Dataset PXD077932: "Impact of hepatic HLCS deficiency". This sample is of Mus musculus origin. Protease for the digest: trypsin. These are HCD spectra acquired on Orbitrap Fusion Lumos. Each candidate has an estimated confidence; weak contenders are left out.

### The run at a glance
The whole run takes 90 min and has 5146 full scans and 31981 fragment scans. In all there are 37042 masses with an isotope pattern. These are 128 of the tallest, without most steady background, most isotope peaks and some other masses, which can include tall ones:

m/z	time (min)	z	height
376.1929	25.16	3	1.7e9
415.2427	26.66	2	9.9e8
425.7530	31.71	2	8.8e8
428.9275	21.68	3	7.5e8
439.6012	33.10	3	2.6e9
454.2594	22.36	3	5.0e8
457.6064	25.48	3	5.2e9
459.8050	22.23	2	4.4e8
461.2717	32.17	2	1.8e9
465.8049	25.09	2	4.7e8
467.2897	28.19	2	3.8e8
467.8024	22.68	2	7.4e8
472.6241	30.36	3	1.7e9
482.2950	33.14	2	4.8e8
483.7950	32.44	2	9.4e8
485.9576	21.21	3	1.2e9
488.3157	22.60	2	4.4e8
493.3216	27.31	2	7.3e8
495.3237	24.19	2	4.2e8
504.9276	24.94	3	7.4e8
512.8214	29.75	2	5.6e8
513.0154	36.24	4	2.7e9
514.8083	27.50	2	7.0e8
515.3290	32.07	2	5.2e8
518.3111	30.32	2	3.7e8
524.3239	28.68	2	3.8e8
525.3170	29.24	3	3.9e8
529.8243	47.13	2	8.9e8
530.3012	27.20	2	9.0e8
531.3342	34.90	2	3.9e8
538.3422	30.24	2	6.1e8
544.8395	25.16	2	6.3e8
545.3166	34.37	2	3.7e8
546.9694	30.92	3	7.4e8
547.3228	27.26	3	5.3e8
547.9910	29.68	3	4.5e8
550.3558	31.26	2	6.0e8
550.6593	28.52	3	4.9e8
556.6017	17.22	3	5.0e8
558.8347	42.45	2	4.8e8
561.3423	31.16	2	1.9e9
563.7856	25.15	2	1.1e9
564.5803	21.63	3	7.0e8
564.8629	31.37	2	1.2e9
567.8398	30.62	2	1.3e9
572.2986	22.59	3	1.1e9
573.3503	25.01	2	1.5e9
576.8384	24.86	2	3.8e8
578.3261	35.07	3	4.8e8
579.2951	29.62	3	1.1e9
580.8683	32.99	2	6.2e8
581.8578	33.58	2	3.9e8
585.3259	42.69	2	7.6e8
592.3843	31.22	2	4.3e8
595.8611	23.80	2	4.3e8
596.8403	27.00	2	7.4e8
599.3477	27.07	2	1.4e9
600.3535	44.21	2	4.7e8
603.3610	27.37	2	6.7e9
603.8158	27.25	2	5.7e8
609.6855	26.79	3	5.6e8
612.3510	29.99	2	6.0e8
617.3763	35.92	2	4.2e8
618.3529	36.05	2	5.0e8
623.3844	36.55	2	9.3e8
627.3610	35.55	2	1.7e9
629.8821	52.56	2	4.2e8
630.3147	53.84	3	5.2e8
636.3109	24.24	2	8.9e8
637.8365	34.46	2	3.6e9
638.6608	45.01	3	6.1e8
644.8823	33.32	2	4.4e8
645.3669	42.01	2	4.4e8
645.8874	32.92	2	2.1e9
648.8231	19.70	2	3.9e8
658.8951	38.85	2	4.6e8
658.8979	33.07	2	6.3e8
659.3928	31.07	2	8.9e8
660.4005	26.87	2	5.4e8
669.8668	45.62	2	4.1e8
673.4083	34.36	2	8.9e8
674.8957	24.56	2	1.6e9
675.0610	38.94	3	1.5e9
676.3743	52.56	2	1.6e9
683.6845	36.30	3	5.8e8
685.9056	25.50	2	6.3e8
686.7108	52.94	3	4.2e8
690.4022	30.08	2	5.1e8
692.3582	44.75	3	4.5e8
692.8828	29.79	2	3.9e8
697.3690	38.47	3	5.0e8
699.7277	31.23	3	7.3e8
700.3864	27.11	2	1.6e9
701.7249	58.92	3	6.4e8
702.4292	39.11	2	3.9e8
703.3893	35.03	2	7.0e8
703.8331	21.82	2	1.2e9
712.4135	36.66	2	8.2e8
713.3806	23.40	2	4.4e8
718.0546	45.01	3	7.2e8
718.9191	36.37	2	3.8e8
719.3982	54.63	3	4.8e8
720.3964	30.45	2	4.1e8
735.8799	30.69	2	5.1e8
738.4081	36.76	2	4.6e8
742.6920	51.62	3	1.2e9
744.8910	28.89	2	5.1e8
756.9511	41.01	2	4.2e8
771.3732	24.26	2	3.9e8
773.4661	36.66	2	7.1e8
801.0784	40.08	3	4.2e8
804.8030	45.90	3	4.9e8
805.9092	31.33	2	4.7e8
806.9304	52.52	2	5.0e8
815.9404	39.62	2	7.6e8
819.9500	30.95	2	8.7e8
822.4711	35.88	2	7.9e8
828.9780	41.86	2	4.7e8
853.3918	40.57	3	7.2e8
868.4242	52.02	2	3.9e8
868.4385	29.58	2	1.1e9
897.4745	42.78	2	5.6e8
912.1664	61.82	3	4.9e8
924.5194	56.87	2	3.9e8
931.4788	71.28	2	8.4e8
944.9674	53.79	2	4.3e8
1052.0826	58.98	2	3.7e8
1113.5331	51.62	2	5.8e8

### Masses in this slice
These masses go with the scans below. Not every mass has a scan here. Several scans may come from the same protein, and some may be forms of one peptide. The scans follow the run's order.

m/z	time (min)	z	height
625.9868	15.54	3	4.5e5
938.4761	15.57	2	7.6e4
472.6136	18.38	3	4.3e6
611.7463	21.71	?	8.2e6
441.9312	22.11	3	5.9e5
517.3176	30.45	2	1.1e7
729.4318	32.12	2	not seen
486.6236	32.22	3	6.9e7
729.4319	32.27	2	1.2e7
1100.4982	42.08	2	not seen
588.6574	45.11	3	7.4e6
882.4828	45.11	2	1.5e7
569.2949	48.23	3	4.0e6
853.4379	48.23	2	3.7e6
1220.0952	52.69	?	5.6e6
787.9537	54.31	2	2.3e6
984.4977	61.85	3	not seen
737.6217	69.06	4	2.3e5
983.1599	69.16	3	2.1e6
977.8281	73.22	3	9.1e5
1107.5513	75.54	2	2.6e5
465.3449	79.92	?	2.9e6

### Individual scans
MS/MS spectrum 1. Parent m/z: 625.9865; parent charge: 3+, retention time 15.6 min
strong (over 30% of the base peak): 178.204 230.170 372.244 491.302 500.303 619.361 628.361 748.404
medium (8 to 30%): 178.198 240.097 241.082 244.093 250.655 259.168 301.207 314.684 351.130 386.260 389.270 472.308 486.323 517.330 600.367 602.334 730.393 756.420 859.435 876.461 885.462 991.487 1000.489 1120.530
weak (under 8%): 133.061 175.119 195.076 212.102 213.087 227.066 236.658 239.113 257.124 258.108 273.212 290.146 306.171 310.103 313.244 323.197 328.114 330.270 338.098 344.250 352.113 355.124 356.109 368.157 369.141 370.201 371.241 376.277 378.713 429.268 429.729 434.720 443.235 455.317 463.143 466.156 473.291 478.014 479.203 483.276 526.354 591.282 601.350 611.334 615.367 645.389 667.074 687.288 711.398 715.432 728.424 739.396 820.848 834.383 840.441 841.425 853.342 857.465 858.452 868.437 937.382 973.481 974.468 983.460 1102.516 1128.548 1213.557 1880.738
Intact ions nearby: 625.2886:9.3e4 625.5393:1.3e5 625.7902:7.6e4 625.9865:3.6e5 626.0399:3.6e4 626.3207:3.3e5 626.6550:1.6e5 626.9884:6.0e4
Assigned peaks:
| m/z | ion |
|---|---|
| 491.302 | y2 +K[TMT6plex]D |
| 619.361 | y3 +Q |
| 748.404 | y4 +E |
| 876.461 | y5 +Q |
| 991.487 | y6 +D |
| 1120.530 | y7 +E |
| 301.207 | b1 +[TMT6plex]-A |
| 372.244 | b2 +A |
| 500.303 | b3 +Q |
| 628.361 | b4 +Q |
| 756.420 | b5 +Q |
| 885.462 | b6 +E |
| 1000.489 | b7 +D |
| 1128.548 | b8 +Q |
| 473.291 | y2-H2O |
| 601.350 | y3-H2O |
| 602.334 | y3-NH3 |
| 730.393 | y4-H2O |
| 858.452 | y5-H2O |
| 859.435 | y5-NH3 |
| 429.729 | y5-H2O^2 |
| 973.481 | y6-H2O |
| 974.468 | y6-NH3 |
| 1102.516 | y7-H2O |
| 483.276 | b3-NH3 |
| 611.334 | b4-NH3 |
| 739.396 | b5-NH3 |
| 868.437 | b6-NH3 |
| 983.460 | b7-NH3 |
| 273.212 | a1 |
| 344.250 | a2 |
| 472.308 | a3 |
| 600.367 | a4 |
| 728.424 | a5 |
| 857.465 | a6 |
| 240.097 | internal QE-H2O |
| 244.093 | internal DQ |
| 257.124 | internal QQ |
| 258.108 | internal QE |
| 486.323 | internal QK[TMT6plex] |
| 615.367 | internal EQK[TMT6plex] |
| 230.170 | cleaved tag |
Hits:
1. [TMT6plex]-AAQQQEDQEQK[TMT6plex]D (99%)

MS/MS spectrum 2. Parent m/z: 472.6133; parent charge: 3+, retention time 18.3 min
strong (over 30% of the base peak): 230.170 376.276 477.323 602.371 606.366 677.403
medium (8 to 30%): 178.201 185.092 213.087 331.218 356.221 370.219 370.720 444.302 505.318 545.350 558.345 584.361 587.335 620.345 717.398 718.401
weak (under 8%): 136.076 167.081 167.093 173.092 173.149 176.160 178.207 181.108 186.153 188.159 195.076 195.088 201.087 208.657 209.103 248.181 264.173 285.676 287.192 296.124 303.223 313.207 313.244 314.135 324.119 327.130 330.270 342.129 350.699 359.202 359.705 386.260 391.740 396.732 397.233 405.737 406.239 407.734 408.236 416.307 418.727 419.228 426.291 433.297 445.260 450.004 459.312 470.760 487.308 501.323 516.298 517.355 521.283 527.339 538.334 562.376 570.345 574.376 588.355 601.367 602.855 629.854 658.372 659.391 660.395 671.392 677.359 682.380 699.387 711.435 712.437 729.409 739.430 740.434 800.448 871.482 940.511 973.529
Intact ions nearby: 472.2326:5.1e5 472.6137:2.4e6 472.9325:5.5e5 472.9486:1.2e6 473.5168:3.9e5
Assigned peaks:
| m/z | ion |
|---|---|
| 376.276 | y1 +K[TMT6plex] |
| 477.323 | y2 +T |
| 606.366 | y3 +E |
| 677.403 | y4 +A |
| 407.734 | y5^2 +H |
| 871.482 | y6 +G |
| 331.218 | b1 +[TMT6plex]-T |
| 444.302 | b2 +I |
| 545.350 | b3 +T |
| 602.371 | b4 +G |
| 739.430 | b5 +H |
| 370.219 | b5^2 |
| 405.737 | b6^2 +A |
| 459.312 | y2-H2O |
| 588.355 | y3-H2O |
| 659.391 | y4-H2O |
| 426.291 | b2-H2O |
| 527.339 | b3-H2O |
| 584.361 | b4-H2O |
| 396.732 | b6-H2O^2 |
| 303.223 | a1 |
| 416.307 | a2 |
| 517.355 | a3 |
| 574.376 | a4 |
| 711.435 | a5 |
| 167.093 | internal GH-CO |
| 173.092 | internal AE-CO |
| 181.108 | internal HA-CO |
| 195.088 | internal GH |
| 201.087 | internal AE |
| 209.103 | internal HA |
| 230.170 | cleaved tag |
Hits:
1. [TMT6plex]-TITGHAETK[TMT6plex] (99%)

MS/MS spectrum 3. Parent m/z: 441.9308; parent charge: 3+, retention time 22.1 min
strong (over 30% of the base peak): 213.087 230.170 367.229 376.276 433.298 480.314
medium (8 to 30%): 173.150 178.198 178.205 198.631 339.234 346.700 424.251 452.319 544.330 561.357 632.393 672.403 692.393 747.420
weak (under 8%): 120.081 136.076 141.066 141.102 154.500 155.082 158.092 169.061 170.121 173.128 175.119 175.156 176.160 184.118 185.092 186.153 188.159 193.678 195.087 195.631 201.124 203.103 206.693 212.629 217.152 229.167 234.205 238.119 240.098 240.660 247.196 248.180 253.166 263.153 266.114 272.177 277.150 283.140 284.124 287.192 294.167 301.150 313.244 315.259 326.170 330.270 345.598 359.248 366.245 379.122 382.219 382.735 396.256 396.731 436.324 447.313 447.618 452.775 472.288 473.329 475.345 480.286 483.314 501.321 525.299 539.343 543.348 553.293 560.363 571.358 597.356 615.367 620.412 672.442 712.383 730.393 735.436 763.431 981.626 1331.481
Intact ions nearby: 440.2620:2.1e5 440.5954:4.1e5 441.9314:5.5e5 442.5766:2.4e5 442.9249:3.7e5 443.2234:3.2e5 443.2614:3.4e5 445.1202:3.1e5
Assigned peaks:
| m/z | ion |
|---|---|
| 376.276 | y1 +K[TMT6plex] |
| 433.298 | y2 +G |
| 217.152 | y2^2 |
| 561.357 | y3 +Q |
| 632.393 | y4 +A |
| 747.420 | y5 +D |
| 367.229 | b1 +[TMT6plex]-H |
| 184.118 | b1^2 |
| 480.314 | b2 +L |
| 240.660 | b2^2 |
| 692.393 | b4 +PD |
| 346.700 | b4^2 |
| 763.431 | b5 +A |
| 382.219 | b5^2 |
| 359.248 | y1-NH3 |
| 543.348 | y3-H2O |
| 544.330 | y3-NH3 |
| 615.367 | y4-NH3 |
| 730.393 | y5-NH3 |
| 339.234 | a1 |
| 452.319 | a2 |
| 735.436 | a5 |
| 185.092 | internal PD-CO |
| 213.087 | internal PD |
| 284.124 | internal PDA |
| 326.170 | internal LPD |
| 230.170 | cleaved tag |
Hits:
1. [TMT6plex]-HLPDAQGK[TMT6plex] (99%)

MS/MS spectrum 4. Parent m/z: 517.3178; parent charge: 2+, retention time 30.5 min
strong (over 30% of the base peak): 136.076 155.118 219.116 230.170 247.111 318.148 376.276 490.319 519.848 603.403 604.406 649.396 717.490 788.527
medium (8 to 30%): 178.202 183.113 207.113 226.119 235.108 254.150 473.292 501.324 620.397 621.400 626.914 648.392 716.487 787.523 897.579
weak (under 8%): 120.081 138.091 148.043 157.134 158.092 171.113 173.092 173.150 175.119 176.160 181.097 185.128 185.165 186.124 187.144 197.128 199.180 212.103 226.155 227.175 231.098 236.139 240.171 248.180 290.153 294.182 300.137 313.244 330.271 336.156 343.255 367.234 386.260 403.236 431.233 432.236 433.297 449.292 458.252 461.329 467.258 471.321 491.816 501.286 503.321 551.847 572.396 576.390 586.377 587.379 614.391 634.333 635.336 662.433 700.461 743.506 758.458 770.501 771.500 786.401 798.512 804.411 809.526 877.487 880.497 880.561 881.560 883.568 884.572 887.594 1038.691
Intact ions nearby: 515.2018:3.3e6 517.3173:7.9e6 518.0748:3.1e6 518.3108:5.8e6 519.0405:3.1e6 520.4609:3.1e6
Assigned peaks:
| m/z | ion |
|---|---|
| 376.276 | y1 +K[TMT6plex] |
| 490.319 | y2 +N |
| 603.403 | y3 +L |
| 716.487 | y4 +L |
| 787.523 | y5 +A |
| 247.111 | b2 +M[Oxidation]V |
| 318.148 | b3 +A |
| 431.233 | b4 +L |
| 473.292 | y2-NH3 |
| 586.377 | y3-NH3 |
| 770.501 | y5-NH3 |
| 183.113 | b2-CH4SO |
| 254.150 | b3-CH4SO |
| 300.137 | b3-H2O |
| 367.234 | b4-CH4SO |
| 219.116 | a2 |
| 290.153 | a3 |
| 403.236 | a4 |
| 230.170 | cleaved tag |
Hits:
1. M[Oxidation]VALLNK[TMT6plex] (99%)

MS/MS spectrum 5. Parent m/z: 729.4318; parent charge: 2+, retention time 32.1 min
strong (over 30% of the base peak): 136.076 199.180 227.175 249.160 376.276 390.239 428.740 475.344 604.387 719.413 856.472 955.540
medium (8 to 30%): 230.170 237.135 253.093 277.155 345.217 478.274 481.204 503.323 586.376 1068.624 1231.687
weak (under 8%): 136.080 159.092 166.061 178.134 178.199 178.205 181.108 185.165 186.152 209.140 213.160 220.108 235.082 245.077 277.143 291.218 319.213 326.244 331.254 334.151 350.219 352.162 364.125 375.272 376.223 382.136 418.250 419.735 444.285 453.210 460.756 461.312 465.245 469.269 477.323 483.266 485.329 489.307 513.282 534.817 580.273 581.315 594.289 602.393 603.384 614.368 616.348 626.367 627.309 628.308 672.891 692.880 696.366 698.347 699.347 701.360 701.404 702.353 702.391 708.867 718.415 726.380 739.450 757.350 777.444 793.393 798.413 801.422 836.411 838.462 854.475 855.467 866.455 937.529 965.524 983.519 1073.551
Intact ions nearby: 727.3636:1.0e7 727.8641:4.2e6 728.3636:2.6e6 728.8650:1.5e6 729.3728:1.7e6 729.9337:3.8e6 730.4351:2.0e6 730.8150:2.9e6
Assigned peaks:
| m/z | ion |
|---|---|
| 376.276 | y1 +K[TMT6plex] |
| 475.344 | y2 +V |
| 604.387 | y3 +E |
| 719.413 | y4 +D |
| 856.472 | y5 +H |
| 428.740 | y5^2 |
| 955.540 | y6 +V |
| 478.274 | y6^2 |
| 1068.624 | y7 +I |
| 534.817 | y7^2 |
| 1231.687 | y8 +Y |
| 616.348 | y8^2 |
| 672.891 | y9^2 +I |
| 227.175 | b2 +II |
| 390.239 | b3 +Y |
| 503.323 | b4 +I |
| 602.393 | b5 +V |
| 739.450 | b6 +H |
| 854.475 | b7 +D |
| 983.519 | b8 +E |
| 586.376 | y3-H2O |
| 701.404 | y4-H2O |
| 702.391 | y4-NH3 |
| 838.462 | y5-H2O |
| 419.735 | y5-H2O^2 |
| 937.529 | y6-H2O |
| 469.269 | y6-H2O^2 |
| 199.180 | a2 |
| 185.165 | internal IV-CO |
| 209.140 | internal VH-CO |
| 213.160 | internal IV |
| 237.135 | internal VH |
| 245.077 | internal DE |
| 249.160 | internal IY-CO |
| 253.093 | internal HD |
| 277.155 | internal IY |
| 350.219 | internal IVH |
| 352.162 | internal VHD |
| 364.125 | internal HDE-H2O |
| 376.223 | internal YIV |
| 382.136 | internal HDE |
| 465.245 | internal IVHD |
| 481.204 | internal VHDE |
| 489.307 | internal IYIV |
| 513.282 | internal YIVH |
| 136.076 | imm Y |
| 230.170 | cleaved tag |
Hits:
1. IIYIVHDEVK[TMT6plex] (99%)

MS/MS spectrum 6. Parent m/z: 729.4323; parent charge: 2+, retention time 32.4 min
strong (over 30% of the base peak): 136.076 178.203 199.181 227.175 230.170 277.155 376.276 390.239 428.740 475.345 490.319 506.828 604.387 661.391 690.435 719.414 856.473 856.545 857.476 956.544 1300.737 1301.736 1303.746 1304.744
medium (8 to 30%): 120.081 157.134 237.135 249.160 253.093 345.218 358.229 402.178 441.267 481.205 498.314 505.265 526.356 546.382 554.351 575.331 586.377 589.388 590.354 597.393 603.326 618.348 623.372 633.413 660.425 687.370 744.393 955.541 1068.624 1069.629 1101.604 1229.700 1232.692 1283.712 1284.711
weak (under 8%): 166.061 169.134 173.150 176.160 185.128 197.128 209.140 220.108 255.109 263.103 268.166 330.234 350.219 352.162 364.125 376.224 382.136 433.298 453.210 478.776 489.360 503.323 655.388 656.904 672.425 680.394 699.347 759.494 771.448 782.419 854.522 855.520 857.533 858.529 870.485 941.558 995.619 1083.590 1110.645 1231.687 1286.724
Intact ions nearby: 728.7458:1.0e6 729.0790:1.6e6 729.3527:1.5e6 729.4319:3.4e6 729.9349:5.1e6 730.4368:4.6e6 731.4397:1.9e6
The same precursor as scan 5 and at about the same time. Shared peaks include that scan's y2, y3, y4, y5, y5^2, y6, y7 and y8.
Assigned peaks:
| m/z | ion |
|---|---|
| 376.276 | y1 +K[TMT6plex] |
| 475.345 | y2 +V |
| 604.387 | y3 +E |
| 719.414 | y4 +D |
| 856.473 | y5 +H |
| 428.740 | y5^2 |
| 955.541 | y6 +V |
| 1068.624 | y7 +I |
| 1231.687 | y8 +Y |
| 227.175 | b2 +II |
| 390.239 | b3 +Y |
| 503.323 | b4 +I |
| 586.377 | y3-H2O |
| 199.181 | a2 |
| 350.219 | internal IVH |
| 352.162 | internal VHD |
| 364.125 | internal HDE-H2O |
| 376.224 | internal YIV |
| 382.136 | internal HDE |
| 481.205 | internal VHDE |
| 136.076 | imm Y |
| 230.170 | cleaved tag |
Hits:
1. IIYIVHDEVK[TMT6plex] (99%)

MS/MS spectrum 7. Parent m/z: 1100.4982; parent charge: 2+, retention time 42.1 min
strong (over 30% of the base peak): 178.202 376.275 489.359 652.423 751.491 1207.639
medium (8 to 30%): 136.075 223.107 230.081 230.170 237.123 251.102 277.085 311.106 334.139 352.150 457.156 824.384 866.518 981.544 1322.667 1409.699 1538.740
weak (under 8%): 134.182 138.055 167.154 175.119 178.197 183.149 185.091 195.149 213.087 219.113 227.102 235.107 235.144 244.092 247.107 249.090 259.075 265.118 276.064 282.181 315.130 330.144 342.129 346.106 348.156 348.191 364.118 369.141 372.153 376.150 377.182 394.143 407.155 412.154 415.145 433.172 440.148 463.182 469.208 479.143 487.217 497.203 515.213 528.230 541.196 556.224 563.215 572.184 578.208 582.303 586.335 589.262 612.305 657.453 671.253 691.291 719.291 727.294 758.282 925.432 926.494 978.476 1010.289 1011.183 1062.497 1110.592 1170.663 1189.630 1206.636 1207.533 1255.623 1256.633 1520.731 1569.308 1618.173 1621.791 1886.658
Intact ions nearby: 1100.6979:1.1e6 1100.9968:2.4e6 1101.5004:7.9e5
Assigned peaks:
| m/z | ion |
|---|---|
| 376.275 | y1 +K[TMT6plex] |
| 489.359 | y2 +L |
| 652.423 | y3 +Y |
| 751.491 | y4 +V |
| 866.518 | y5 +D |
| 981.544 | y6 +D |
| 1110.592 | y7 +E |
| 1207.639 | y8 +P |
| 1322.667 | y9 +D |
| 1409.699 | y10 +S |
| 1538.740 | y11 +E |
| 251.102 | b2 +SY |
| 352.150 | b3 +T |
| 515.213 | b4 +Y |
| 1189.630 | y8-H2O |
| 1520.731 | y11-H2O |
| 334.139 | b3-H2O |
| 497.203 | b4-H2O |
| 727.294 | b6-CH4SO |
| 223.107 | a2 |
| 487.217 | a4 |
| 185.091 | internal DP-CO |
| 213.087 | internal DP |
| 227.102 | internal PE |
| 237.123 | internal YT-CO |
| 247.107 | internal YT-H2O |
| 249.090 | internal M[Oxidation]E-CO |
| 259.075 | internal M[Oxidation]E-H2O |
| 265.118 | internal YT |
| 277.085 | internal M[Oxidation]E |
| 311.106 | internal YM[Oxidation] |
| 342.129 | internal DPE |
| 346.106 | internal M[Oxidation]ES-H2O |
| 364.118 | internal M[Oxidation]ES |
| 394.143 | internal TYM[Oxidation]-H2O |
| 412.154 | internal TYM[Oxidation] |
| 440.148 | internal YM[Oxidation]E |
| 457.156 | internal DPED |
| 479.143 | internal M[Oxidation]ESD |
| 541.196 | internal TYM[Oxidation]E |
| 556.224 | internal PEDDV |
| 719.291 | internal PEDDVY |
| 136.075 | imm Y |
| 230.170 | cleaved tag |
Hits:
1. SYTYM[Oxidation]ESDPEDDVYLK[TMT6plex] (99%)

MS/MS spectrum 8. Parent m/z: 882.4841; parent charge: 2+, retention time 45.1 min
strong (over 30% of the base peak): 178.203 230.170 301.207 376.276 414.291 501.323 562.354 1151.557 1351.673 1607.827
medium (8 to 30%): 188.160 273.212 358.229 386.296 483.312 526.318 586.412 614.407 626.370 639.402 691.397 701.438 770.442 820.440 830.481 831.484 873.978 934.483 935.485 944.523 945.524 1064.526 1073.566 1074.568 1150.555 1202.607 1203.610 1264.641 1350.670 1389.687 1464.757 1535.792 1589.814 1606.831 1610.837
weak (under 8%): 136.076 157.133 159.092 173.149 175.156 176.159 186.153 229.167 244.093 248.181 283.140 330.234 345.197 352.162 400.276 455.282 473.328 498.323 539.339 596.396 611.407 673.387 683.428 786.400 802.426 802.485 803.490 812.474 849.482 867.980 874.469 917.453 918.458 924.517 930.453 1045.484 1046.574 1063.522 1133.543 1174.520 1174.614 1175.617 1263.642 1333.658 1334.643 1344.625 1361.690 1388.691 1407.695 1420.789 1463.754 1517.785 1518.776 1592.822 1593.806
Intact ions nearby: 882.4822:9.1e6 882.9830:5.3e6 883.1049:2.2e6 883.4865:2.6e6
Assigned peaks:
| m/z | ion |
|---|---|
| 376.276 | y1 +K[TMT6plex] |
| 562.354 | y2 +W |
| 691.397 | y3 +E |
| 820.440 | y4 +E |
| 934.483 | y5 +N |
| 1063.522 | y6 +E |
| 1150.555 | y7 +S |
| 1263.642 | y8 +I |
| 1350.670 | y9 +S |
| 1463.754 | y10 +I |
| 301.207 | b1 +[TMT6plex]-A |
| 414.291 | b2 +I |
| 501.323 | b3 +S |
| 614.407 | b4 +I |
| 701.438 | b5 +S |
| 830.481 | b6 +E |
| 944.523 | b7 +N |
| 1073.566 | b8 +E |
| 1202.607 | b9 +E |
| 1388.691 | b10 +W |
| 673.387 | y3-H2O |
| 802.426 | y4-H2O |
| 917.453 | y5-NH3 |
| 483.312 | b3-H2O |
| 596.396 | b4-H2O |
| 683.428 | b5-H2O |
| 812.474 | b6-H2O |
| 273.212 | a1 |
| 386.296 | a2 |
| 473.328 | a3 |
| 586.412 | a4 |
| 802.485 | a6 |
| 1174.614 | a9 |
| 244.093 | internal EN |
| 159.092 | imm W |
| 230.170 | cleaved tag |
| 918.458 | y5-NH3+i |
| 945.524 | b7+i |
Hits:
1. [TMT6plex]-AISISENEEWK[TMT6plex] (99%)

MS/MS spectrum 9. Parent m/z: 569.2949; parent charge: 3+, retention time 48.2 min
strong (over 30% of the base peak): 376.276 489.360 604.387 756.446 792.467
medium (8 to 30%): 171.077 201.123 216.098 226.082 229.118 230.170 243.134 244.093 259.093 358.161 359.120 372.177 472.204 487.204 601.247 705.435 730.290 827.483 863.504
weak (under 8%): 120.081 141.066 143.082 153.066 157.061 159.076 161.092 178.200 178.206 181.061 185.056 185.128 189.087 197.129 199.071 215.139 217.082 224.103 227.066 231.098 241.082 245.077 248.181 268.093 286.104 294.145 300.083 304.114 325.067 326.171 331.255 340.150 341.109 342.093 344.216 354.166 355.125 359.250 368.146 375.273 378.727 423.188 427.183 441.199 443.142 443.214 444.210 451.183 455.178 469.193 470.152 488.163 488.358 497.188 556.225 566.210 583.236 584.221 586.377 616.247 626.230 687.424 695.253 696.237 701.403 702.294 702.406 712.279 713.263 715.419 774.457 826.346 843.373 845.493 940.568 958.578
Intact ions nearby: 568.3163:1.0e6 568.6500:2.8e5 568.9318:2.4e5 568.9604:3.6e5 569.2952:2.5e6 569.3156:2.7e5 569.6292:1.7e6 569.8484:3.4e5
Assigned peaks:
| m/z | ion |
|---|---|
| 376.276 | y1 +K[TMT6plex] |
| 489.360 | y2 +L |
| 604.387 | y3 +D |
| 705.435 | y4 +T |
| 792.467 | y5 +S |
| 863.504 | y6 +A |
| 244.093 | b2 +NE |
| 359.120 | b3 +D |
| 472.204 | b4 +L |
| 601.247 | b5 +E |
| 730.290 | b6 +E |
| 843.373 | b7 +I |
| 359.250 | y1-NH3 |
| 586.377 | y3-H2O |
| 687.424 | y4-H2O |
| 344.216 | y4-H2O^2 |
| 774.457 | y5-H2O |
| 845.493 | y6-H2O |
| 958.578 | y7-H2O |
| 226.082 | b2-H2O |
| 227.066 | b2-NH3 |
| 341.109 | b3-H2O |
| 342.093 | b3-NH3 |
| 455.178 | b4-NH3 |
| 583.236 | b5-H2O |
| 584.221 | b5-NH3 |
| 712.279 | b6-H2O |
| 713.263 | b6-NH3 |
| 826.346 | b7-NH3 |
| 216.098 | a2 |
| 444.210 | a4 |
| 702.294 | a6 |
| 141.066 | internal AS-H2O |
| 159.076 | internal AS |
| 161.092 | internal ST-CO |
| 171.077 | internal ST-H2O |
| 185.128 | internal IA |
| 189.087 | internal ST |
| 199.071 | internal TD-H2O |
| 201.123 | internal DL-CO |
| 215.139 | internal LE-CO |
| 217.082 | internal TD |
| 229.118 | internal DL |
| 231.098 | internal EE-CO |
| 241.082 | internal EE-H2O |
| 243.134 | internal LE |
| 245.077 | internal ED |
| 259.093 | internal EE |
| 286.104 | internal STD-H2O |
| 304.114 | internal STD |
| 340.150 | internal EDL-H2O |
| 354.166 | internal LEE-H2O |
| 358.161 | internal EDL |
| 372.177 | internal LEE |
| 443.214 | internal EEIA |
| 487.204 | internal EDLE |
| 230.170 | cleaved tag |
Hits:
1. NEDLEEIASTDLK[TMT6plex] (99%)

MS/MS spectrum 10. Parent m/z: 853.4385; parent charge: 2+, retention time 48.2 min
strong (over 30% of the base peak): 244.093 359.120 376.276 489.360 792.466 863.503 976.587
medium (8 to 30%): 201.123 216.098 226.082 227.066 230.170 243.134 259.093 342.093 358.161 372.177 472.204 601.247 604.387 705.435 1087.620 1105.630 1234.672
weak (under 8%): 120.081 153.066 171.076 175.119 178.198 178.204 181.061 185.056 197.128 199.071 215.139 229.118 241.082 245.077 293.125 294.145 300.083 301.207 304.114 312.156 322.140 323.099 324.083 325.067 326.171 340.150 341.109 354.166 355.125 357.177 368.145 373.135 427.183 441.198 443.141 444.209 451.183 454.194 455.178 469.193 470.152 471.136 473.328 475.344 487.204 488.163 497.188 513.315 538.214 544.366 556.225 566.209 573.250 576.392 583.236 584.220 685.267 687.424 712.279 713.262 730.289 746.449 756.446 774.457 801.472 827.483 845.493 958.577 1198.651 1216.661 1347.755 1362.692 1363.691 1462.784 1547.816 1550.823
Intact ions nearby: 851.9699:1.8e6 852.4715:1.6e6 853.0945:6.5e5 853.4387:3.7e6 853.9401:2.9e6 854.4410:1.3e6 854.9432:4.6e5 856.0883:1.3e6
Same neutral mass as scan 9, at another charge and at about the same time. Recurring here: that scan's b5, b6, y1, y2, y3, y4, y5 and y6.
Assigned peaks:
| m/z | ion |
|---|---|
| 376.276 | y1 +K[TMT6plex] |
| 489.360 | y2 +L |
| 604.387 | y3 +D |
| 705.435 | y4 +T |
| 792.466 | y5 +S |
| 863.503 | y6 +A |
| 976.587 | y7 +I |
| 1105.630 | y8 +E |
| 1234.672 | y9 +E |
| 1347.755 | y10 +L |
| 1462.784 | y11 +D |
| 244.093 | b2 +NE |
| 359.120 | b3 +D |
| 472.204 | b4 +L |
| 601.247 | b5 +E |
| 730.289 | b6 +E |
| 687.424 | y4-H2O |
| 774.457 | y5-H2O |
| 845.493 | y6-H2O |
| 958.577 | y7-H2O |
| 1087.620 | y8-H2O |
| 1216.661 | y9-H2O |
| 226.082 | b2-H2O |
| 227.066 | b2-NH3 |
| 341.109 | b3-H2O |
| 342.093 | b3-NH3 |
| 454.194 | b4-H2O |
| 455.178 | b4-NH3 |
| 583.236 | b5-H2O |
| 584.220 | b5-NH3 |
| 712.279 | b6-H2O |
| 713.262 | b6-NH3 |
| 216.098 | a2 |
| 444.209 | a4 |
| 573.250 | a5 |
| 201.123 | internal DL-CO |
| 215.139 | internal LE-CO |
| 229.118 | internal DL |
| 241.082 | internal EE-H2O |
| 243.134 | internal LE |
| 245.077 | internal ED |
| 259.093 | internal EE |
| 304.114 | internal STD |
| 340.150 | internal EDL-H2O |
| 354.166 | internal LEE-H2O |
| 358.161 | internal EDL |
| 372.177 | internal LEE |
| 487.204 | internal EDLE |
| 230.170 | cleaved tag |
Hits:
1. NEDLEEIASTDLK[TMT6plex] (99%)

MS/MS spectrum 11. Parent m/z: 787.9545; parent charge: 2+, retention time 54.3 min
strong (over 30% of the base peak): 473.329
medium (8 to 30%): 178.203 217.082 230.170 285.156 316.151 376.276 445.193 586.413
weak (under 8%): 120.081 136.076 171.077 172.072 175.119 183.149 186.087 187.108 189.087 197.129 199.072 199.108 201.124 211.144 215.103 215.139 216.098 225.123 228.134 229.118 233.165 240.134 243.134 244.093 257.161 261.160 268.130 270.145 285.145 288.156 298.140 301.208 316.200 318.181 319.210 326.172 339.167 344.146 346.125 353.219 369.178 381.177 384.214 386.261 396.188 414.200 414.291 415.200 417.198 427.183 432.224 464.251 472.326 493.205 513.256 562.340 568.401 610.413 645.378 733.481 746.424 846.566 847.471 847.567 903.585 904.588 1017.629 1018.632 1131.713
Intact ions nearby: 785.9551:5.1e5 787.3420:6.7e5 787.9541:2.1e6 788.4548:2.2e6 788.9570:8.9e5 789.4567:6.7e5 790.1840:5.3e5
Assigned peaks:
| m/z | ion |
|---|---|
| 376.276 | y1 +K[TMT6plex] |
| 473.329 | y2 +P |
| 586.413 | y3 +I |
| 733.481 | y4 +F |
| 846.566 | y5 +L |
| 903.585 | y6 +G |
| 1017.629 | y7 +N |
| 217.082 | b2 +TD |
| 316.151 | b3 +V |
| 445.193 | b4 +E |
| 568.401 | y3-H2O |
| 199.072 | b2-H2O |
| 298.140 | b3-H2O |
| 427.183 | b4-H2O |
| 189.087 | a2 |
| 288.156 | a3 |
| 417.198 | a4 |
| 172.072 | internal NG |
| 183.149 | internal IP-CO |
| 187.108 | internal DV-CO |
| 201.124 | internal VE-CO |
| 211.144 | internal IP |
| 215.103 | internal DV |
| 215.139 | internal EI-CO |
| 225.123 | internal EI-H2O |
| 228.134 | internal IN |
| 229.118 | internal VE |
| 233.165 | internal LF-CO |
| 243.134 | internal EI |
| 261.160 | internal LF |
| 285.156 | internal ING |
| 318.181 | internal GLF |
| 344.146 | internal DVE |
| 414.200 | internal EING |
| 432.224 | internal NGLF |
| 120.081 | imm F |
| 230.170 | cleaved tag |
Hits:
1. TDVEINGLFIPK[TMT6plex] (99%)

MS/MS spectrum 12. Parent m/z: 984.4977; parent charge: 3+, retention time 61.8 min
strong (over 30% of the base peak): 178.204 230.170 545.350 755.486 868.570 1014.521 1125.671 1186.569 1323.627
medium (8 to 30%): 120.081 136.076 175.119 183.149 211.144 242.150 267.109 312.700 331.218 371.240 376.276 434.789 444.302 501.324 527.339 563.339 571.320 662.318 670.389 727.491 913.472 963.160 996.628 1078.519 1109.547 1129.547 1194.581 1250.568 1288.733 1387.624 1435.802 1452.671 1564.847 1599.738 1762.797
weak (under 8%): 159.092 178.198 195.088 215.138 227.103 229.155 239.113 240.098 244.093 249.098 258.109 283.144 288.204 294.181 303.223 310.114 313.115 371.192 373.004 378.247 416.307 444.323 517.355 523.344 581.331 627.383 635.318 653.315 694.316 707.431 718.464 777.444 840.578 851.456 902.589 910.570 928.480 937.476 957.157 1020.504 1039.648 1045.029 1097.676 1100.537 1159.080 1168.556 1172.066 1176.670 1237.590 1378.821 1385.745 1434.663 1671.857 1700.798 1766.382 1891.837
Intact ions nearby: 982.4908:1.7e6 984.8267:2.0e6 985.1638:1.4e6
Assigned peaks:
| m/z | ion |
|---|---|
| 175.119 | y1 +R |
| 288.204 | y2 +L |
| 635.318 | y5 +AEM[Oxidation] |
| 1078.519 | y9 |
| 1250.568 | y11 +GD |
| 1387.624 | y12 +H |
| 694.316 | y12^2 |
| 331.218 | b1 +[TMT6plex]-T |
| 444.302 | b2 +L |
| 545.350 | b3 +T |
| 755.486 | b5 +PI |
| 868.570 | b6 +I |
| 996.628 | b7 +Q |
| 1125.671 | b8 +E |
| 1288.733 | b9 +Y |
| 1435.802 | b10 +F |
| 1564.847 | b11 +E |
| 851.456 | b12^2 +H |
| 937.476 | b14^2 +GD |
| 1045.029 | b16^2 +TN |
| 1109.547 | b17^2 +E |
| 1159.080 | b18^2 +V |
| 371.240 | y3-CH4SO |
| 571.320 | y5-CH4SO |
| 670.389 | y6-CH4SO |
| 913.472 | y8-CH4SO |
| 1014.521 | y9-CH4SO |
| 1129.547 | y10-CH4SO |
| 1186.569 | y11-CH4SO |
| 662.318 | y12-CH4SO^2 |
| 1452.671 | y13-CH4SO |
| 1599.738 | y14-CH4SO |
| 1762.797 | y15-CH4SO |
| 1891.837 | y16-CH4SO |
| 527.339 | b3-H2O |
| 928.480 | b14-H2O^2 |
| 1100.537 | b17-H2O^2 |
| 1323.627 | b21-H2O^2 |
| 303.223 | a1 |
| 416.307 | a2 |
| 517.355 | a3 |
| 727.491 | a5 |
| 840.578 | a6 |
| 1097.676 | a8 |
| 963.160 | parent-CH4SO^3 |
| 183.149 | internal PI-CO |
| 195.088 | internal HG |
| 211.144 | internal PI |
| 215.138 | internal LT |
| 239.113 | internal EH-CO |
| 240.098 | internal QE-H2O |
| 242.150 | internal IQ |
| 244.093 | internal NE |
| 249.098 | internal EH-H2O |
| 258.109 | internal QE |
| 267.109 | internal EH |
| 310.114 | internal HGD |
| 371.192 | internal IQE |
| 581.331 | internal PIIQE |
| 120.081 | imm F |
| 136.076 | imm Y |
| 230.170 | cleaved tag |
Hits:
1. [TMT6plex]-TLTPIIQEYFEHGDTNEVAEM[Oxidation]LR (99%)

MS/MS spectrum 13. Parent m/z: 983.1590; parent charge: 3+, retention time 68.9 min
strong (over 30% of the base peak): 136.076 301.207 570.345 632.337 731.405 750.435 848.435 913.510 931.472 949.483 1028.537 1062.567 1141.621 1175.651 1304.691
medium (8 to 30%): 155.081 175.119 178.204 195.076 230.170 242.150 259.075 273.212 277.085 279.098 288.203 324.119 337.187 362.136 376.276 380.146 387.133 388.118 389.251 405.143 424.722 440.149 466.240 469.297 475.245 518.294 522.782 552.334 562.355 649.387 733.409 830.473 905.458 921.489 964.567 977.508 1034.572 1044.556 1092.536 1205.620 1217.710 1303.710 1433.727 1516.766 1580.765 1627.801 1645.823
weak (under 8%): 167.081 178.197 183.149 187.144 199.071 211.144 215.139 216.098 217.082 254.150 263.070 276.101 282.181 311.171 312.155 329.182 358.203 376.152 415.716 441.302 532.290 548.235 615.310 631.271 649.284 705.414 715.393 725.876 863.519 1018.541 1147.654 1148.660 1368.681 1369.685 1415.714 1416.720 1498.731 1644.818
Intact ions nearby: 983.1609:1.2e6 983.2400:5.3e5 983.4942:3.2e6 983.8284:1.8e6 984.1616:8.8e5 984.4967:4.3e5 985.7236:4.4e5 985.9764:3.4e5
Assigned peaks:
| m/z | ion |
|---|---|
| 175.119 | y1 +R |
| 288.203 | y2 +L |
| 389.251 | y3 +T |
| 518.294 | y4 +E |
| 632.337 | y5 +N |
| 731.405 | y6 +V |
| 830.473 | y7 +V |
| 977.508 | y8 +M[Oxidation] |
| 1092.536 | y9 +D |
| 1205.620 | y10 +L |
| 1368.681 | y11 +Y |
| 301.207 | b1 +[TMT6plex]-A |
| 469.297 | b3 +PA |
| 570.345 | b4 +T |
| 733.409 | b5 +Y |
| 848.435 | b6 +D |
| 949.483 | b7 +T |
| 1062.567 | b8 +L |
| 1175.651 | b9 +L |
| 1303.710 | b10 +Q |
| 615.310 | y5-NH3 |
| 913.510 | y8-CH4SO |
| 1028.537 | y9-CH4SO |
| 1141.621 | y10-CH4SO |
| 1304.691 | y11-CH4SO |
| 1580.765 | y13-CH4SO |
| 552.334 | b4-H2O |
| 715.393 | b5-H2O |
| 931.472 | b7-H2O |
| 1044.556 | b8-H2O |
| 1433.727 | b11-NH3 |
| 273.212 | a1 |
| 441.302 | a3 |
| 705.414 | a5 |
| 921.489 | a7 |
| 1034.572 | a8 |
| 1147.654 | a9 |
| 187.144 | internal TL-CO |
| 199.071 | internal DT-H2O |
| 215.139 | internal TL |
| 217.082 | internal DT |
| 242.150 | internal LQ |
| 259.075 | internal M[Oxidation]E-H2O |
| 263.070 | internal DM[Oxidation] |
| 276.101 | internal QM[Oxidation] |
| 277.085 | internal M[Oxidation]E |
| 279.098 | internal YD |
| 362.136 | internal DM[Oxidation]V |
| 376.152 | internal LDM[Oxidation] |
| 380.146 | internal TYD |
| 387.133 | internal QM[Oxidation]E-H2O |
| 405.143 | internal QM[Oxidation]E |
| 440.149 | internal M[Oxidation]EY |
| 548.235 | internal PATYD |
| 649.284 | internal PATYDT |
| 136.076 | imm Y |
| 230.170 | cleaved tag |
| 1148.660 | a9+i |
| 1369.685 | y11+i |
Hits:
1. [TMT6plex]-APATYDTLLQM[Oxidation]EYLDM[Oxidation]VVNETLR (99%)

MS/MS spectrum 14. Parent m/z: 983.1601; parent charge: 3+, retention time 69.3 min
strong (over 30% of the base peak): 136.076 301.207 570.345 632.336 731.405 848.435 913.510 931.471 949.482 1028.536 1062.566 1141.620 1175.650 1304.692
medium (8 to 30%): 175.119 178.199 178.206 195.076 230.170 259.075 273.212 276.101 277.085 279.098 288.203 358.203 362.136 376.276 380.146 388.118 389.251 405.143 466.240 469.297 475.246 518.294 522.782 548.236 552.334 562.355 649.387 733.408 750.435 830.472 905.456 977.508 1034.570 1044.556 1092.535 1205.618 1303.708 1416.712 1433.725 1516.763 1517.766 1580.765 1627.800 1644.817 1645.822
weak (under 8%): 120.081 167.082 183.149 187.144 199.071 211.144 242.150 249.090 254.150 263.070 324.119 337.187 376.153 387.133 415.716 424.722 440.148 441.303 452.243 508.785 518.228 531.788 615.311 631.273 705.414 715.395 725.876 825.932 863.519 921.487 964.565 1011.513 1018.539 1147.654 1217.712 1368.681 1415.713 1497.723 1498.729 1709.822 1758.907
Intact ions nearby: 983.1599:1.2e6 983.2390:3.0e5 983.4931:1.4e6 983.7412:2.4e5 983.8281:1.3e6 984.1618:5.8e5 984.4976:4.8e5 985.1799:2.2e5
Same precursor as scan 13 and at about the same time. Recurring here: scan 13's y4, y5, y6, y7, y8, y9, y10 and y11.
Assigned peaks:
| m/z | ion |
|---|---|
| 175.119 | y1 +R |
| 288.203 | y2 +L |
| 389.251 | y3 +T |
| 518.294 | y4 +E |
| 632.336 | y5 +N |
| 731.405 | y6 +V |
| 830.472 | y7 +V |
| 977.508 | y8 +M[Oxidation] |
| 1092.535 | y9 +D |
| 1205.618 | y10 +L |
| 1368.681 | y11 +Y |
| 1497.723 | y12 +E |
| 301.207 | b1 +[TMT6plex]-A |
| 469.297 | b3 +PA |
| 570.345 | b4 +T |
| 733.408 | b5 +Y |
| 848.435 | b6 +D |
| 949.482 | b7 +T |
| 1062.566 | b8 +L |
| 1175.650 | b9 +L |
| 1303.708 | b10 +Q |
| 615.311 | y5-NH3 |
| 913.510 | y8-CH4SO |
| 1028.536 | y9-CH4SO |
| 1141.620 | y10-CH4SO |
| 1304.692 | y11-CH4SO |
| 1580.765 | y13-CH4SO |
| 552.334 | b4-H2O |
| 715.395 | b5-H2O |
| 931.471 | b7-H2O |
| 1044.556 | b8-H2O |
| 1433.725 | b11-NH3 |
| 273.212 | a1 |
| 441.303 | a3 |
| 705.414 | a5 |
| 921.487 | a7 |
| 1034.570 | a8 |
| 1147.654 | a9 |
| 242.150 | internal LQ |
| 249.090 | internal M[Oxidation]E-CO |
| 259.075 | internal M[Oxidation]E-H2O |
| 263.070 | internal DM[Oxidation] |
| 276.101 | internal QM[Oxidation] |
| 277.085 | internal M[Oxidation]E |
| 279.098 | internal YD |
| 362.136 | internal DM[Oxidation]V |
| 376.153 | internal LDM[Oxidation] |
| 380.146 | internal TYD |
| 387.133 | internal QM[Oxidation]E-H2O |
| 405.143 | internal QM[Oxidation]E |
| 440.148 | internal M[Oxidation]EY |
| 518.228 | internal LQM[Oxidation]E |
| 548.236 | internal PATYD |
| 136.076 | imm Y |
| 230.170 | cleaved tag |
| 1498.729 | y12+i |
Hits:
1. [TMT6plex]-APATYDTLLQM[Oxidation]EYLDM[Oxidation]VVNETLR (99%)

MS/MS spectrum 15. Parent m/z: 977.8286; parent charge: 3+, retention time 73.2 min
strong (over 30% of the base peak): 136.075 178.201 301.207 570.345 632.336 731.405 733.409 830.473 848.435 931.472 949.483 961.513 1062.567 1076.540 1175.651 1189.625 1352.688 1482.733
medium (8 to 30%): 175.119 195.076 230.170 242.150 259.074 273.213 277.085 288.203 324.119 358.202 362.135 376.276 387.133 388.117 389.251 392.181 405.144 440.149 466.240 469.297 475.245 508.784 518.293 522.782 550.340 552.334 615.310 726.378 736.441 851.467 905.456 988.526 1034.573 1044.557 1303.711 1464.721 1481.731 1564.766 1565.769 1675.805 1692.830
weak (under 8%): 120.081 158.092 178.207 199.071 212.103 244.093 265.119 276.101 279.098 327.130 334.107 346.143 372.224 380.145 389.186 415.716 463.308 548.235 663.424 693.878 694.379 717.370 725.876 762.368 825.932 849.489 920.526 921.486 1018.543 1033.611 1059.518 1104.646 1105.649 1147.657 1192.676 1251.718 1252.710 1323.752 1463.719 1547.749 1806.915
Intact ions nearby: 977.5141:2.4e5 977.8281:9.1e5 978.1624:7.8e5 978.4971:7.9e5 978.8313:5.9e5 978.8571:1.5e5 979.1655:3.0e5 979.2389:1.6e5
Against scan 13, the neutral mass is about 15.99 Da lighter. Shared peaks include that scan's b10, y1, y2, y3, y4, y5, y6 and y7. Moved by the same mass: that scan's y8 to 961.513, y9 to 1076.540, y10 to 1189.625, y11 to 1352.688.
Assigned peaks:
| m/z | ion |
|---|---|
| 175.119 | y1 +R |
| 288.203 | y2 +L |
| 389.251 | y3 +T |
| 518.293 | y4 +E |
| 632.336 | y5 +N |
| 731.405 | y6 +V |
| 830.473 | y7 +V |
| 961.513 | y8 +M |
| 1076.540 | y9 +D |
| 1189.625 | y10 +L |
| 1352.688 | y11 +Y |
| 1481.731 | y12 +E |
| 301.207 | b1 +[TMT6plex]-A |
| 469.297 | b3 +PA |
| 570.345 | b4 +T |
| 733.409 | b5 +Y |
| 848.435 | b6 +D |
| 949.483 | b7 +T |
| 1062.567 | b8 +L |
| 1175.651 | b9 +L |
| 1303.711 | b10 +Q |
| 158.092 | y1-NH3 |
| 372.224 | y3-NH3 |
| 615.310 | y5-NH3 |
| 1059.518 | y9-NH3 |
| 1463.719 | y12-H2O |
| 1564.766 | y13-CH4SO |
| 1692.830 | y14-CH4SO |
| 552.334 | b4-H2O |
| 931.472 | b7-H2O |
| 1044.557 | b8-H2O |
| 273.213 | a1 |
| 921.486 | a7 |
| 1034.573 | a8 |
| 1147.657 | a9 |
| 242.150 | internal LQ |
| 244.093 | internal NE |
| 259.074 | internal M[Oxidation]E-H2O |
| 265.119 | internal TY |
| 276.101 | internal QM[Oxidation] |
| 277.085 | internal M[Oxidation]E |
| 279.098 | internal YD |
| 346.143 | internal DMV |
| 362.135 | internal TYD-H2O |
| 380.145 | internal TYD |
| 387.133 | internal QM[Oxidation]E-H2O |
| 389.186 | internal LQM[Oxidation] |
| 392.181 | internal YLD |
| 405.144 | internal QM[Oxidation]E |
| 440.149 | internal M[Oxidation]EY |
| 548.235 | internal PATYD |
| 136.075 | imm Y |
| 230.170 | cleaved tag |
| 1464.721 | y12-H2O+i |
| 1482.733 | y12+i |
| 1565.769 | y13-CH4SO+i |
Hits:
1. [TMT6plex]-APATYDTLLQM[Oxidation]EYLDMVVNETLR (99%)

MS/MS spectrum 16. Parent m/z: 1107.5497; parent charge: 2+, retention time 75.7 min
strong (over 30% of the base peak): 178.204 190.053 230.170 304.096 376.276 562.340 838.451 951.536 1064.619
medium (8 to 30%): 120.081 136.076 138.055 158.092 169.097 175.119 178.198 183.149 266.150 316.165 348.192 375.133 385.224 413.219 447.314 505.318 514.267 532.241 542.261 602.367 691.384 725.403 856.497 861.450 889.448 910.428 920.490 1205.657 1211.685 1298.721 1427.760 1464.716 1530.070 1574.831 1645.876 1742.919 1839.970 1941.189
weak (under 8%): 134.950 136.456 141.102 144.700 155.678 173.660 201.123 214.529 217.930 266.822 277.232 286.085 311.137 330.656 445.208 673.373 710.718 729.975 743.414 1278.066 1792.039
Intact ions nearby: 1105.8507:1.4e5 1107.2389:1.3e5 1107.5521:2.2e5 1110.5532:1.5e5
Assigned peaks:
| m/z | ion |
|---|---|
| 376.276 | y1 +K[TMT6plex] |
| 505.318 | y2 +E |
| 562.340 | y3 +G |
| 691.384 | y4 +E |
| 838.451 | y5 +F |
| 951.536 | y6 +L |
| 1064.619 | y7 +L |
| 1211.685 | y8 +F |
| 1298.721 | y9 +S |
| 1427.760 | y10 +E |
| 1574.831 | y11 +F |
| 1645.876 | y12 +A |
| 1742.919 | y13 +P |
| 1839.970 | y14 +P |
| 920.490 | y14^2 |
| 190.053 | b1 +[Acetyl]-M[Oxidation] |
| 304.096 | b2 +N |
| 375.133 | b3 +A |
| 673.373 | y4-H2O |
| 286.085 | b2-H2O |
| 311.137 | b3-CH4SO |
| 141.102 | internal AP-CO |
| 169.097 | internal AP |
| 266.150 | internal APP |
| 316.165 | internal PAF |
| 348.192 | internal SFL |
| 413.219 | internal PPAF |
| 445.208 | internal PAFE |
| 532.241 | internal PAFES |
| 542.261 | internal PPAFE |
| 120.081 | imm F |
| 230.170 | cleaved tag |
Hits:
1. [Acetyl]-M[Oxidation]NAPPAFESFLLFEGEK[TMT6plex] (99%)

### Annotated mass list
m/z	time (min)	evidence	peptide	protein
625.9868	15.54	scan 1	[TMT6plex]-AAQQQEDQEQK[TMT6plex]D	Igbp1
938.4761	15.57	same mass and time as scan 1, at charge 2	[TMT6plex]-AAQQQEDQEQK[TMT6plex]D	Igbp1
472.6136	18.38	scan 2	[TMT6plex]-TITGHAETK[TMT6plex]	Btf3
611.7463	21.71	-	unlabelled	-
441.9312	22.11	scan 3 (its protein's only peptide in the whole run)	[TMT6plex]-HLPDAQGK[TMT6plex]	Znf830 (rests on one peptide)
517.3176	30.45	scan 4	M[Oxidation]VALLNK[TMT6plex]	Ctnnb1
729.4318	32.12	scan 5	IIYIVHDEVK[TMT6plex]	Psma3
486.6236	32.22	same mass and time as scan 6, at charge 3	IIYIVHDEVK[TMT6plex]	Psma3
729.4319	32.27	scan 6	IIYIVHDEVK[TMT6plex]	Psma3
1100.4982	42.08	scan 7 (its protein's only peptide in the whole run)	SYTYM[Oxidation]ESDPEDDVYLK[TMT6plex]	Mrpl1 (rests on one peptide)
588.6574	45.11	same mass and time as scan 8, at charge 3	[TMT6plex]-AISISENEEWK[TMT6plex]	Cyp3a13
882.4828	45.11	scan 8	[TMT6plex]-AISISENEEWK[TMT6plex]	Cyp3a13
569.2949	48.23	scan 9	NEDLEEIASTDLK[TMT6plex]	Igbp1
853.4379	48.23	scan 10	NEDLEEIASTDLK[TMT6plex]	Igbp1
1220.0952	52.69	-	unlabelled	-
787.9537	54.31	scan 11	TDVEINGLFIPK[TMT6plex]	Cyp3a13
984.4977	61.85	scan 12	[TMT6plex]-TLTPIIQEYFEHGDTNEVAEM[Oxidation]LR	Pdcd4
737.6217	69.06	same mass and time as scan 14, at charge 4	[TMT6plex]-APATYDTLLQM[Oxidation]EYLDM[Oxidation]VVNETLR	Cyp3a13
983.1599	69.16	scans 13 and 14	[TMT6plex]-APATYDTLLQM[Oxidation]EYLDM[Oxidation]VVNETLR	Cyp3a13
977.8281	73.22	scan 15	[TMT6plex]-APATYDTLLQM[Oxidation]EYLDMVVNETLR	Cyp3a13
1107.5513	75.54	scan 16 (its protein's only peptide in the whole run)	[Acetyl]-M[Oxidation]NAPPAFESFLLFEGEK[TMT6plex]	Polr2j (rests on one peptide)
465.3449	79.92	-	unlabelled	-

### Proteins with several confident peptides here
- Scans 1, 9 and 10: 2 peptides of Immunoglobulin-binding protein 1 (Igbp1, Q61249). These scans cover residues 66-78 and 297-308 of its 340 residues.
- Scans 8, 11, 13, 14 and 15: 3 peptides of Cytochrome P450 3A13 (Cyp3a13, Q64464). These scans cover residues 117-127, 343-365 and 379-390 of its 503 residues.